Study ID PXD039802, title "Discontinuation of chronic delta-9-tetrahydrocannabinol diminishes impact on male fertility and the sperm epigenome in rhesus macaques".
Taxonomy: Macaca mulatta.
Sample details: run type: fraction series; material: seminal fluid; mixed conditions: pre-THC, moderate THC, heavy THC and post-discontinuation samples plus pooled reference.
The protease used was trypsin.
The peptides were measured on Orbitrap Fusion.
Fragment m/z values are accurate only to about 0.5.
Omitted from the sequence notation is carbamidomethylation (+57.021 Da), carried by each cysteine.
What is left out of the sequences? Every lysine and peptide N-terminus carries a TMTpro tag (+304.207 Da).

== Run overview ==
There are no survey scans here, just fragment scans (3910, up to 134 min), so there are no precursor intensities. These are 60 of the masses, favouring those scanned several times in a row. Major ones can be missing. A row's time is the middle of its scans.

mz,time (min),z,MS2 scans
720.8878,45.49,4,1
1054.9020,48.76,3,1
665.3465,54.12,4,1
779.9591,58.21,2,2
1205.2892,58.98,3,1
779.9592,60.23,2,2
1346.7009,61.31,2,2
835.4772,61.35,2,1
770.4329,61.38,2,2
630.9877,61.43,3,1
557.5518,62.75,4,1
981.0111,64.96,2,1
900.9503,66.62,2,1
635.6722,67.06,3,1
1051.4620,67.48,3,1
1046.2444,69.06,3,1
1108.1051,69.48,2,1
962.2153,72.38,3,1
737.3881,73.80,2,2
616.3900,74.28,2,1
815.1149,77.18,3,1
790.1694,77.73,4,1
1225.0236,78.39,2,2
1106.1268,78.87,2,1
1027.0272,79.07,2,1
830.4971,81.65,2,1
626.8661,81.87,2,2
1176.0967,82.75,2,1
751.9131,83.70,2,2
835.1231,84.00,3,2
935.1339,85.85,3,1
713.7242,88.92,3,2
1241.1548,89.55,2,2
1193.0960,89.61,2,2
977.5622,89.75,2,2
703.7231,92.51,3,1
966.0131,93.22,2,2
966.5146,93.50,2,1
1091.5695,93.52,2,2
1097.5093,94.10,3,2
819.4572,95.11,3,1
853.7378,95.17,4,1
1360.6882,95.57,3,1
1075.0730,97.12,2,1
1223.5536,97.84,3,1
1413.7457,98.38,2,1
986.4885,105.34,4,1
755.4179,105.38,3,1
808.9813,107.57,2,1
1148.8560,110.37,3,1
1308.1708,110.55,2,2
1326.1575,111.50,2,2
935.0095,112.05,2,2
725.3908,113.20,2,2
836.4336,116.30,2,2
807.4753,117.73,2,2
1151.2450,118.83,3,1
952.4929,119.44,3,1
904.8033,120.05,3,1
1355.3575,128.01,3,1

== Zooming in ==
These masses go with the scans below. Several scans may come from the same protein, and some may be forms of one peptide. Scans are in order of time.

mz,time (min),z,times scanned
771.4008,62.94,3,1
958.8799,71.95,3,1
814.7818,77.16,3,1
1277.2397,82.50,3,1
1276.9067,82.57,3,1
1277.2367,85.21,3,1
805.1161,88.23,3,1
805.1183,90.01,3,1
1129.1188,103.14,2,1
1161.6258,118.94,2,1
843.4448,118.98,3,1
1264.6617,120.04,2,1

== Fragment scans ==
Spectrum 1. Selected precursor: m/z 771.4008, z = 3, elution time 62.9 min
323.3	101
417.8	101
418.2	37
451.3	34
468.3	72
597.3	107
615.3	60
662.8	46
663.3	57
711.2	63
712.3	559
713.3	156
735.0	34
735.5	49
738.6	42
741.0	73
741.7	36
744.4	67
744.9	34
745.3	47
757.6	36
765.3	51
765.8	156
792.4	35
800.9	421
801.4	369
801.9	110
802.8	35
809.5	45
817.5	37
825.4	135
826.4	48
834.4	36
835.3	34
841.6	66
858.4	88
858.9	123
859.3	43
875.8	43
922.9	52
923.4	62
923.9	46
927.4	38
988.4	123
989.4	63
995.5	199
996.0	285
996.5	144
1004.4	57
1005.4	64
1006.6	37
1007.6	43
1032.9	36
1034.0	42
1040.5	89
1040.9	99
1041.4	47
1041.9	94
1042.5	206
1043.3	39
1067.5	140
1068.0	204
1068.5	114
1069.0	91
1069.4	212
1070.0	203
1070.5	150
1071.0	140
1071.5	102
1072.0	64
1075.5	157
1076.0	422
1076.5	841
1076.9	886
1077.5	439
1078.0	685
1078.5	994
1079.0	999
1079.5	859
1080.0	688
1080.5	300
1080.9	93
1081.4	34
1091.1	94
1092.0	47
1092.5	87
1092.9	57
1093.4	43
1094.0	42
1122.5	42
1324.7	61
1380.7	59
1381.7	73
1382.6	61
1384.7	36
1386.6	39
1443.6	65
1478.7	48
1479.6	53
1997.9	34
Putative peptide: YEDLYSNCENLKR [good]
Source protein: Cysteine rich secretory protein 3 (CRISP3, F7FY55)
Labelled peaks: 417.8 (y4++), 468.3 (b1), 597.3 (b2), 662.8 (y8++), 712.3 (b3), 713.3 (b3 isotope), 744.4 (y9++), 765.8 (p-H2O+++), 800.9 (y10++), 817.5 (y4-NH3), 825.4 (b4), 826.4 (b4 isotope), 834.4 (y4), 858.9 (y11++), 922.9 (y12++), 988.4 (b5), 989.4 (b5 isotope), 1069.4 (b12++), 1075.5 (b6), 1324.7 (y8), 1478.7 (b9), 1479.6 (b9 isotope)

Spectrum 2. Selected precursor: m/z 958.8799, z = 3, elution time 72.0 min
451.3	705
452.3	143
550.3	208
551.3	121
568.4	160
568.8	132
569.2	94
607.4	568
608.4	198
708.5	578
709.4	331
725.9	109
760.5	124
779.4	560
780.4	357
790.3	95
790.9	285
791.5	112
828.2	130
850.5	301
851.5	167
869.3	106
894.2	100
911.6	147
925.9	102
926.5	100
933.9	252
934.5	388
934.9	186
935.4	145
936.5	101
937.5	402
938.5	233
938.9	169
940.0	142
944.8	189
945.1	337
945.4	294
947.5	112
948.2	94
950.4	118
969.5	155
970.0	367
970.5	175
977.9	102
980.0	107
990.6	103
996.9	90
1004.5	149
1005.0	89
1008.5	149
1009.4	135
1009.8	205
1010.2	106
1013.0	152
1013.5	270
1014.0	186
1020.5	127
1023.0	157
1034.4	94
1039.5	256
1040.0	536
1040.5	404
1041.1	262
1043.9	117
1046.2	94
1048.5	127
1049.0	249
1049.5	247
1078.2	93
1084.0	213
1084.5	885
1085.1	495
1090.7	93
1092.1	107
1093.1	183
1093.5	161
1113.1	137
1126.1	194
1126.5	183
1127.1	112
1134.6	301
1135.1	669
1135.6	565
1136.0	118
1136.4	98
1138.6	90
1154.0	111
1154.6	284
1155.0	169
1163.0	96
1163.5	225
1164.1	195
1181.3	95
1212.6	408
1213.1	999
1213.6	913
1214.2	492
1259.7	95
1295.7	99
Putative peptide: KAVLDVSEEGTEASAATGVK [firm]
Source protein: Serpin family A member 3 (SERPINA3, F6SL92)
Labelled peaks: 451.3 (y1), 452.3 (y1 isotope), 550.3 (y2), 568.4 (b5++), 607.4 (y3), 608.4 (y3 isotope), 708.5 (y4), 709.4 (y4 isotope), 725.9 (b8++), 779.4 (y5), 780.4 (y5 isotope), 791.5 (b2-NH3), 850.5 (y6), 851.5 (y6 isotope), 934.5 (b12++), 937.5 (y7), 938.5 (y7 isotope), 969.5 (b13++), 990.6 (y8-H2O), 1013.0 (b14++), 1048.5 (b15++), 1084.5 (b16++), 1135.1 (b17++), 1135.6 (b5), 1163.0 (b18++), 1213.1 (b19++), 1295.7 (y11)

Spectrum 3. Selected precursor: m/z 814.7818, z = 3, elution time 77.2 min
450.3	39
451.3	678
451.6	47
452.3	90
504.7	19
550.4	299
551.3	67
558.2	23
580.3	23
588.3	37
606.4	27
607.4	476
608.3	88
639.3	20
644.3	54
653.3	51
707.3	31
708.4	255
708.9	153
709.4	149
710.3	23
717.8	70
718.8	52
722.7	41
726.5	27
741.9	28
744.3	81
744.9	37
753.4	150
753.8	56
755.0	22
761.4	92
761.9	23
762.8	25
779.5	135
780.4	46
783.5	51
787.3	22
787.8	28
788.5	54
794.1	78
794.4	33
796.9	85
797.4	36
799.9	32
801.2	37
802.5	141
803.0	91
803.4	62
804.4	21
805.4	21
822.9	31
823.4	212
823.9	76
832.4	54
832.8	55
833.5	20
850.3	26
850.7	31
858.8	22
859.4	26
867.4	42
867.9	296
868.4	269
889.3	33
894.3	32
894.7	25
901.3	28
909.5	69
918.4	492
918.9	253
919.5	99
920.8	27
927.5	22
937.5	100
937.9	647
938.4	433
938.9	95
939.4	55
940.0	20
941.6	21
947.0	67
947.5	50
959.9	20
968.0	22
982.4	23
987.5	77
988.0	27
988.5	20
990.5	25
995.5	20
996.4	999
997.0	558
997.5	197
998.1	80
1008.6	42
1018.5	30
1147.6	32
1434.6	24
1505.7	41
Relative to scan 2, the neutral mass is about 432.29 Da lighter. Recurring here: scan 2's y1, y2, y3, y4, y5 and y7. Moved by the same mass, divided by the ion's charge: that scan's b13++ to 753.4 (b12++ here), b14++ to 796.9 (b13++ here), b16++ to 867.9 (b15++ here).
Putative peptide: AVLDVSEEGTEASAATGVK [firm]
Source protein: Serpin family A member 3 (SERPINA3, F6SL92)
Labelled peaks: 451.3 (y1), 550.4 (y2), 551.3 (y2 isotope), 588.3 (b3), 607.4 (y3), 608.3 (y3 isotope), 653.3 (b10++), 708.4 (y4), 708.9 (b11-H2O++), 717.8 (b11++), 744.3 (b12-H2O++), 753.4 (b12++), 761.4 (y5-H2O), 779.5 (y5), 780.4 (y5 isotope), 796.9 (b13++), 802.5 (b5), 823.4 (b14-H2O++), 867.9 (b15++), 918.4 (b16++), 937.5 (y7), 937.9 (b17-H2O++), 996.4 (b18++), 1008.6 (y8), 1018.5 (b7), 1147.6 (b8), 1434.6 (b11), 1505.7 (b12)

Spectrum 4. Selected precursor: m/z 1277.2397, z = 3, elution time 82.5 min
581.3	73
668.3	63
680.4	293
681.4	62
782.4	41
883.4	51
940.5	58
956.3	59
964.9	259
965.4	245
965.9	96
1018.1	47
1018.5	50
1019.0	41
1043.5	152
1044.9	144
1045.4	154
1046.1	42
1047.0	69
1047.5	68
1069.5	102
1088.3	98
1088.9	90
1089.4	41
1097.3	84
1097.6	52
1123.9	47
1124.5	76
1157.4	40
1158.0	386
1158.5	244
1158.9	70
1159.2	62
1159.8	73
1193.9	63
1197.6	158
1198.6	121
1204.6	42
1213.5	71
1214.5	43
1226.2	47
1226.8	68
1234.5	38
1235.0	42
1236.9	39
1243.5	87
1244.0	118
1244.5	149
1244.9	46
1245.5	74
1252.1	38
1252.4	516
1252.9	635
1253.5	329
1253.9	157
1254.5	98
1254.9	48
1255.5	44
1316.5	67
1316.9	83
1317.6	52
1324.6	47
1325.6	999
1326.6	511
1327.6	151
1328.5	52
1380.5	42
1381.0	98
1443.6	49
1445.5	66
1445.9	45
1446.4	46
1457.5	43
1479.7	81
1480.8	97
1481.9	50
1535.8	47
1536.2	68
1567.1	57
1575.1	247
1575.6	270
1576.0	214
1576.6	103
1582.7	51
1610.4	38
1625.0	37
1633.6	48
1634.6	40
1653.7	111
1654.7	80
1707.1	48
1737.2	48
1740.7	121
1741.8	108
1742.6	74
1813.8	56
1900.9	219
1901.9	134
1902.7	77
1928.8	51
Putative peptide: LYVPYEQGAPCASCPN[Deamidated]NCDDGLCTNGCK [speculative] or LYVPYEQGAPCASCPNNCDDGLCTNGCK via the M+1 peak [speculative] or LYVPYEQGAPCASCPNN[Deamidated]CDDGLCTNGCK [speculative] or LYVPYEQ[Deamidated]GAPCASCPNNCDDGLCTNGCK [speculative]
Source protein: Cysteine rich secretory protein 3 (CRISP3, F7FY55)
Labelled peaks (best match): 581.3 (b2), 668.3 (y3), 680.4 (b3), 681.4 (b3 isotope), 782.4 (y4), 883.4 (y5), 940.5 (b5), 965.4 (y14++), 1043.5 (y6), 1045.4 (y15++), 1069.5 (b6), 1088.9 (y16++), 1124.5 (y17++), 1193.9 (b18++), 1197.6 (b7), 1198.6 (b7 isotope), 1204.6 (y18++), 1213.5 (y8), 1214.5 (y8 isotope), 1244.0 (y19-H2O++), 1252.9 (y19++), 1316.9 (y21++), 1325.6 (b9), 1326.6 (b9 isotope), 1381.0 (y22++), 1443.6 (y10), 1445.5 (y23++), 1575.6 (y25++), 1582.7 (b11), 1653.7 (b12), 1654.7 (b12 isotope), 1740.7 (b13), 1741.8 (b13 isotope), 1900.9 (b14), 1901.9 (b14 isotope)

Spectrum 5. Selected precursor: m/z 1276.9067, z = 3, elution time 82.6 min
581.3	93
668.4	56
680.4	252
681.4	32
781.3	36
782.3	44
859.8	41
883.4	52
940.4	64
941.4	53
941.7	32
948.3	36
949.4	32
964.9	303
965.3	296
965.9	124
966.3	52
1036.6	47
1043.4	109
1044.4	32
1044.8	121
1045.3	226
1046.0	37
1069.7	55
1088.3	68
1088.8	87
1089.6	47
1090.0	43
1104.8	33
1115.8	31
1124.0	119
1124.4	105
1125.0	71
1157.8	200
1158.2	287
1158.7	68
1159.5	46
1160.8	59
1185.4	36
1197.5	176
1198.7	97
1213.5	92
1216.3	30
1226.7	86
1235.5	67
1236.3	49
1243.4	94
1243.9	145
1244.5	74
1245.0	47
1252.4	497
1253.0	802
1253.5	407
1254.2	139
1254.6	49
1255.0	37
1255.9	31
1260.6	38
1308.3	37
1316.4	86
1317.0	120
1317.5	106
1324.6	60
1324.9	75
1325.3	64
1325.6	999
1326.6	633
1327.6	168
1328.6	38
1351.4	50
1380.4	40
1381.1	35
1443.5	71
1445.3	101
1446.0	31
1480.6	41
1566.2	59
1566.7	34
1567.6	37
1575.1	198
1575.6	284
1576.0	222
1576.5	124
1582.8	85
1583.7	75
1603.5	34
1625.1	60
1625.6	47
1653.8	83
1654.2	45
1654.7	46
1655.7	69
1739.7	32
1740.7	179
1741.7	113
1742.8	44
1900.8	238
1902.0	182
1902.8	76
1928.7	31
Putative peptide: LYVPYEQGAPCASCPNNCDDGLCTNGCK [firm]
Source protein: Cysteine rich secretory protein 3 (CRISP3, F7FY55)
Labelled peaks: 581.3 (b2), 668.4 (y3), 680.4 (b3), 681.4 (b3 isotope), 782.3 (y4), 883.4 (y5), 940.4 (b5), 964.9 (y14++), 1043.4 (y6), 1044.4 (y6 isotope), 1045.3 (y15++), 1088.8 (y16++), 1124.0 (y17++), 1197.5 (b7), 1198.7 (b7 isotope), 1213.5 (y8), 1243.4 (y19-H2O++), 1252.4 (y19++), 1317.0 (y21++), 1325.6 (b9), 1326.6 (b9 isotope), 1380.4 (y22++), 1443.5 (y10), 1445.3 (y23++), 1575.6 (y25++), 1582.8 (b11), 1583.7 (b11 isotope), 1653.8 (b12), 1740.7 (b13), 1741.7 (b13 isotope), 1900.8 (b14), 1928.7 (y14)

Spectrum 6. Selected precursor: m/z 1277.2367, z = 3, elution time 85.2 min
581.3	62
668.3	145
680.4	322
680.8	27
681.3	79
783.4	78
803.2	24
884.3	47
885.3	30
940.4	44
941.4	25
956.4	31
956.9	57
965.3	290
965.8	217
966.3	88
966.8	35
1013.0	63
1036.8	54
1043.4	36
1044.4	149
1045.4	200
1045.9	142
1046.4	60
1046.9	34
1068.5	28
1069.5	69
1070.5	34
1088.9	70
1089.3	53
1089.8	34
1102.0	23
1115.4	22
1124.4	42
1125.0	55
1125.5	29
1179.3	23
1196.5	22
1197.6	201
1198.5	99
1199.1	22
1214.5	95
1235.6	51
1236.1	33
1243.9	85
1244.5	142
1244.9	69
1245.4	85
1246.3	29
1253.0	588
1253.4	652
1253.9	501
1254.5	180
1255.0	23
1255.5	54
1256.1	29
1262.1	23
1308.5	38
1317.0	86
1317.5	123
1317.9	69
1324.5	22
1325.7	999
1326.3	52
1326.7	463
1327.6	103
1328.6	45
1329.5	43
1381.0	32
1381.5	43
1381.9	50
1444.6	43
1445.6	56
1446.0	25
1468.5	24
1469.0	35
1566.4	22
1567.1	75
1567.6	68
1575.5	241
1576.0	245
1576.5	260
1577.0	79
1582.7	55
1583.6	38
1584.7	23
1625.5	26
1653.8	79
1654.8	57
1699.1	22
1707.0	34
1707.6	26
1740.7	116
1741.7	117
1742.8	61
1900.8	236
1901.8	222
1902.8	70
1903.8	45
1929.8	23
Against scan 5, this peptide measures about 0.99 Da heavier. Shared peaks include scan 5's y3, y14++, y15++, y16++, y17++, y21++, y23++ and y25++.
Putative peptide: LYVPYEQGAPCASCPNNCDDGLCTN[Deamidated]GCK [firm]
Source protein: Cysteine rich secretory protein 3 (CRISP3, F7FY55)
Labelled peaks: 581.3 (b2), 668.3 (y3), 680.4 (b3), 783.4 (y4), 884.3 (y5), 885.3 (y5 isotope), 940.4 (b5), 941.4 (b5 isotope), 965.3 (y14++), 1044.4 (y6), 1045.4 (y15++), 1069.5 (b6), 1070.5 (b6 isotope), 1088.9 (y16++), 1124.4 (y17++), 1196.5 (y8-H2O), 1197.6 (b7), 1198.5 (b7 isotope), 1214.5 (y8), 1243.9 (y19-H2O++), 1253.4 (y19++), 1317.5 (y21++), 1325.7 (b9), 1381.0 (y22++), 1444.6 (y10), 1445.6 (y23++), 1576.0 (y25++), 1582.7 (b11), 1583.6 (b11 isotope), 1653.8 (b12), 1654.8 (b12 isotope), 1740.7 (b13), 1741.7 (b13 isotope), 1900.8 (b14), 1901.8 (b14 isotope), 1929.8 (y14)

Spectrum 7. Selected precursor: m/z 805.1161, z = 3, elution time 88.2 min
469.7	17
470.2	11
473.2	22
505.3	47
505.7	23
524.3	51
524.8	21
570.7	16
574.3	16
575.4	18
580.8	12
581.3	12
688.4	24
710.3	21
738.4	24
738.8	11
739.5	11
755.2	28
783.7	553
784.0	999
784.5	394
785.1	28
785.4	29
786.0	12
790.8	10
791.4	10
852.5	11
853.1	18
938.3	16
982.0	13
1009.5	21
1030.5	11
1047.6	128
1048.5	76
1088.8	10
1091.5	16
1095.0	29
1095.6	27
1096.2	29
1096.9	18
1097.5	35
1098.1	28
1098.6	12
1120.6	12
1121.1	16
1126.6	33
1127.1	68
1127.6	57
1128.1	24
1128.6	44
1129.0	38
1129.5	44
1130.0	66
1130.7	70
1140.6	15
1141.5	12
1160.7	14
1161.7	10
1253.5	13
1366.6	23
Putative peptide: M[Oxidation]EEVEAMLLPETLKR [good]
Source protein: Serpin family A member 3 (SERPINA3, F6SL92)
Labelled peaks: 524.3 (y6++), 710.3 (b3), 738.4 (y10++), 1009.5 (b6), 1047.6 (y6), 1048.5 (y6 isotope), 1366.6 (b9)

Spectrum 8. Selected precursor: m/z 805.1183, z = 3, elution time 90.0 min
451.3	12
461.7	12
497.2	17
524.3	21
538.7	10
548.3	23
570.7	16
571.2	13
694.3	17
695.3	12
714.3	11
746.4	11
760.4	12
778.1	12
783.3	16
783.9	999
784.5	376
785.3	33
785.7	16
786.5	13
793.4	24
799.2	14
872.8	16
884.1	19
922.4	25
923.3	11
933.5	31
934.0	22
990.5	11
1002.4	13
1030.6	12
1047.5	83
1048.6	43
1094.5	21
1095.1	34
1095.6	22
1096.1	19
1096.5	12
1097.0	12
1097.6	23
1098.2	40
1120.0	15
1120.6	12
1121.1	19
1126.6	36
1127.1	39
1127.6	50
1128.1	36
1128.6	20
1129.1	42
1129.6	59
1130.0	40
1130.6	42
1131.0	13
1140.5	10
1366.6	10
Putative peptide: MEEVEAM[Oxidation]LLPETLKR [good]
Source protein: Serpin family A member 3 (SERPINA3, F6SL92)
Labelled peaks: 524.3 (y6++), 793.4 (b4), 922.4 (b5), 923.3 (b5 isotope), 933.5 (y5-NH3), 1047.5 (y6), 1048.6 (y6 isotope)

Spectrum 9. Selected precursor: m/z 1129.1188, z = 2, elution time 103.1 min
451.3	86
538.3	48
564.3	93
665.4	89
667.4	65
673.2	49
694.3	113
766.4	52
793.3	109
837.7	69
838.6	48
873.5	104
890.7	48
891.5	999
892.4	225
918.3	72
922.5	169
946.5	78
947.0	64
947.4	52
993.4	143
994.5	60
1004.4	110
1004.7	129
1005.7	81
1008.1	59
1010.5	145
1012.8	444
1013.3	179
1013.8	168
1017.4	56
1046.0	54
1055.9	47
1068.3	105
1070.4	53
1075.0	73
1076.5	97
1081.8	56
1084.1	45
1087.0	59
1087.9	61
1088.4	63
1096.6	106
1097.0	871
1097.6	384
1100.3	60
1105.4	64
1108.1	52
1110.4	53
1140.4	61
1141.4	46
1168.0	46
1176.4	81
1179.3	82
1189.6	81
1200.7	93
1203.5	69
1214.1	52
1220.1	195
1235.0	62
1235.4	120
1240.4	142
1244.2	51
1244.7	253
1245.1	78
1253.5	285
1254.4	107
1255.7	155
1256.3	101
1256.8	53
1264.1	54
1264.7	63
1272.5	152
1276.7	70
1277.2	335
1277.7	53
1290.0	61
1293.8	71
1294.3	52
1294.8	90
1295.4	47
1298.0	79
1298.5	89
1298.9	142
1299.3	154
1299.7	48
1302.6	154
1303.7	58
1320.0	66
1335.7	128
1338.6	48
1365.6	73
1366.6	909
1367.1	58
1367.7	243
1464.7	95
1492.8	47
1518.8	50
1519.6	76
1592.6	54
Against scan 8, the neutral mass is about 156.11 Da lighter. The peaks in common include that scan's b4 and b5. Moved by the same mass: scan 8's y6 to 891.5 (y5 here).
Putative peptide: MEEVEAM[Oxidation]LLPETLK [firm]
Source protein: Serpin family A member 3 (SERPINA3, F6SL92)
Labelled peaks: 451.3 (y1), 564.3 (y2), 665.4 (y3), 694.3 (b3), 793.3 (b4), 873.5 (y5-H2O), 891.5 (y5), 892.4 (y5 isotope), 922.5 (b5), 993.4 (b6), 994.5 (b6 isotope), 1004.4 (y6), 1140.4 (b7), 1141.4 (b7 isotope), 1235.4 (b8-H2O), 1253.5 (b8), 1254.4 (b8 isotope), 1264.7 (y8), 1335.7 (y9), 1338.6 (a9), 1366.6 (b9), 1464.7 (y10)

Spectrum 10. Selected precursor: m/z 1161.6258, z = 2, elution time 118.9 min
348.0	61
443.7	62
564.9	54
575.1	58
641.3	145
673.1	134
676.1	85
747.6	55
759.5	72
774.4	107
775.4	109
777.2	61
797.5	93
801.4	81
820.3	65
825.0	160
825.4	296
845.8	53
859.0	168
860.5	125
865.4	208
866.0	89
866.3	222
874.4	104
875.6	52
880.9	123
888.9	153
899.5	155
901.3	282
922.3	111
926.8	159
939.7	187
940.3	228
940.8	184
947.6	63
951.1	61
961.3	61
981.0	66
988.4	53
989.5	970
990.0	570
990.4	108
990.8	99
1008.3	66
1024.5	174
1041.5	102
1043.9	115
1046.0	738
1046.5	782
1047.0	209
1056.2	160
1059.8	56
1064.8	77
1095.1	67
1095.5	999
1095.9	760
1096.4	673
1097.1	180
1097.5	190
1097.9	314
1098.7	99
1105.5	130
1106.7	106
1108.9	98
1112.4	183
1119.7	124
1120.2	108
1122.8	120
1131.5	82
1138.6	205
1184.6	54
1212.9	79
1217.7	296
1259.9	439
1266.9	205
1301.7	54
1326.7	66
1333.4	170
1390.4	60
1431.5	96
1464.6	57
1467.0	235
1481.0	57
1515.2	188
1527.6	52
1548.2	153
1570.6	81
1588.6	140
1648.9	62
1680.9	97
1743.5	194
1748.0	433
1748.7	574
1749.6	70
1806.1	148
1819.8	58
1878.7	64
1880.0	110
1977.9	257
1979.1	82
Putative peptide: ITDLIEDLDSQTVMVLVN [good]
Source protein: Serpin family A member 3 (SERPINA3, F6SL92)
Labelled peaks: 575.1 (y5), 747.6 (b4), 775.4 (y7), 860.5 (b5), 989.5 (b6), 1105.5 (y10), 1217.7 (b8), 1648.9 (b12), 1748.0 (b13), 1977.9 (b15), 1979.1 (b15 isotope)

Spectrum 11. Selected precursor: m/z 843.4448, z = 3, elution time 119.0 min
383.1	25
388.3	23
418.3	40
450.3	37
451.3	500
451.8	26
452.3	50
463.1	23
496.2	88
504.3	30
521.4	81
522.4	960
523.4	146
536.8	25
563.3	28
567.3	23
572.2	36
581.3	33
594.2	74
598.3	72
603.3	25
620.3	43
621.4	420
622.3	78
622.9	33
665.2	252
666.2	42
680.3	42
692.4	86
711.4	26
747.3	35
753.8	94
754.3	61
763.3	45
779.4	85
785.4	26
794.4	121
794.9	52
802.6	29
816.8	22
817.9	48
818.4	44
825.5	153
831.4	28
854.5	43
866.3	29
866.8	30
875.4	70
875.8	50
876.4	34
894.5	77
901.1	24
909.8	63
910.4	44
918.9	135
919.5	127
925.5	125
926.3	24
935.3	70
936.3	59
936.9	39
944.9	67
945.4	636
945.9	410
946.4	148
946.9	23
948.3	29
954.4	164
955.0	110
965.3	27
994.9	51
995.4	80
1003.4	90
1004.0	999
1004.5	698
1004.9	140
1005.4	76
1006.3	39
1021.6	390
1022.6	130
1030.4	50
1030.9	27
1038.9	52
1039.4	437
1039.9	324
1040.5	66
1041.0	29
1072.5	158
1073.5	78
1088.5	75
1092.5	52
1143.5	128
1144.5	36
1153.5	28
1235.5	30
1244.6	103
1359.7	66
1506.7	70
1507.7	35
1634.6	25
Putative peptide: LYGSEAFATDFQDSAVAK [firm]
Source protein: Serpin family A member 3 (SERPINA3, F6SL92)
Labelled peaks: 418.3 (b1), 451.3 (y1), 522.4 (y2), 523.4 (y2 isotope), 581.3 (b2), 620.3 (b3-H2O), 621.4 (y3), 622.3 (y3 isotope), 622.9 (b9++), 692.4 (y4), 753.8 (b11++), 779.4 (y5), 817.9 (b12++), 854.5 (b5), 875.4 (b13++), 894.5 (y6), 918.9 (b14++), 925.5 (b6), 926.3 (b6 isotope), 945.4 (b15-H2O++), 945.9 (y15++), 954.4 (b15++), 1004.0 (b16++), 1022.6 (y7), 1039.4 (b17++), 1072.5 (b7), 1073.5 (b7 isotope), 1143.5 (b8), 1144.5 (b8 isotope), 1244.6 (b9), 1359.7 (b10), 1506.7 (b11), 1507.7 (b11 isotope)

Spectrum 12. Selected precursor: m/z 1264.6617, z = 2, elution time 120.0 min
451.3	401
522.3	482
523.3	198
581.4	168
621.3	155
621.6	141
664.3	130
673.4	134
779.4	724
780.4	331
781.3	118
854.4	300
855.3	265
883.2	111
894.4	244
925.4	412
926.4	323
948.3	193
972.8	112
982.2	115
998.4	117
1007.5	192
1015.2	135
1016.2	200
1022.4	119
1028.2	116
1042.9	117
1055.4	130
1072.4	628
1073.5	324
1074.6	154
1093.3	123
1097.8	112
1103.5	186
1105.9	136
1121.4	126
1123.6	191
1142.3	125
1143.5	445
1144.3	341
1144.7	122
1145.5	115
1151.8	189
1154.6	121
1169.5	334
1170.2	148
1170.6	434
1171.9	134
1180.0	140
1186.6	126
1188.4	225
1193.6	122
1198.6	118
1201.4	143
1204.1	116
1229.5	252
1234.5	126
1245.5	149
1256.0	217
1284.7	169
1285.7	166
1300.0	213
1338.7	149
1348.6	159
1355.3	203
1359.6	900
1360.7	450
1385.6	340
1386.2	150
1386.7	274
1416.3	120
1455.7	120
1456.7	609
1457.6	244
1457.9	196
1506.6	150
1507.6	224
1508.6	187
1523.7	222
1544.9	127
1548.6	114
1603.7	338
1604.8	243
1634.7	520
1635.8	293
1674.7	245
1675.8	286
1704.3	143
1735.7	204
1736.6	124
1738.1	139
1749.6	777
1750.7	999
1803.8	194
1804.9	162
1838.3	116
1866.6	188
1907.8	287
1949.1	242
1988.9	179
Same neutral mass as scan 11, in a different charge state. The peaks in common include that scan's b10, b11, y1, y2, y3, y5, y6 and y7.
Putative peptide: LYGSEAFATDFQDSAVAK [firm]
Source protein: Serpin family A member 3 (SERPINA3, F6SL92)
Labelled peaks: 451.3 (y1), 522.3 (y2), 523.3 (y2 isotope), 581.4 (b2), 621.3 (y3), 779.4 (y5), 780.4 (y5 isotope), 854.4 (b5), 894.4 (y6), 925.4 (b6), 1022.4 (y7), 1072.4 (b7), 1073.5 (b7 isotope), 1143.5 (b8), 1144.3 (b8 isotope), 1169.5 (y8), 1284.7 (y9), 1285.7 (y9 isotope), 1359.6 (b10), 1360.7 (b10 isotope), 1385.6 (y10), 1456.7 (y11), 1457.6 (y11 isotope), 1506.6 (b11), 1603.7 (y12), 1604.8 (y12 isotope), 1634.7 (b12), 1635.8 (b12 isotope), 1674.7 (y13), 1675.8 (y13 isotope), 1749.6 (b13), 1750.7 (b13 isotope), 1803.8 (y14), 1804.9 (y14 isotope), 1907.8 (b15), 1988.9 (b16-H2O)

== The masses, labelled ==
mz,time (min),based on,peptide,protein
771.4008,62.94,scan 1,YEDLYSNCENLKR,CRISP3
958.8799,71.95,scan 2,KAVLDVSEEGTEASAATGVK,SERPINA3
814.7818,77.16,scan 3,AVLDVSEEGTEASAATGVK,SERPINA3
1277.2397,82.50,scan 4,LYVPYEQGAPCASCPN[Deamidated]NCDDGLCTNGCK (modification uncertain),CRISP3
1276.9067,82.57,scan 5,LYVPYEQGAPCASCPNNCDDGLCTNGCK,CRISP3
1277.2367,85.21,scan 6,LYVPYEQGAPCASCPNNCDDGLCTN[Deamidated]GCK,CRISP3
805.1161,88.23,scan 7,M[Oxidation]EEVEAMLLPETLKR,SERPINA3
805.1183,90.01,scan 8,MEEVEAM[Oxidation]LLPETLKR,SERPINA3
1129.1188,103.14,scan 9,MEEVEAM[Oxidation]LLPETLK,SERPINA3
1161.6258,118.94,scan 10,ITDLIEDLDSQTVMVLVN,SERPINA3
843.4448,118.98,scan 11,LYGSEAFATDFQDSAVAK,SERPINA3
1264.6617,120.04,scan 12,LYGSEAFATDFQDSAVAK,SERPINA3

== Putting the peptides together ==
- Scans 1, 4, 5 and 6: 2 peptides of Cysteine rich secretory protein 3 (CRISP3, F7FY55). These scans cover residues 231-271 of its 295 residues.
- Scans 2, 3, 7, 8, 9, 10, 11 and 12: 6 peptides of Serpin family A member 3 (SERPINA3, F6SL92). These scans cover residues 160-177, 192-209, 284-298 and 360-379 of its 423 residues.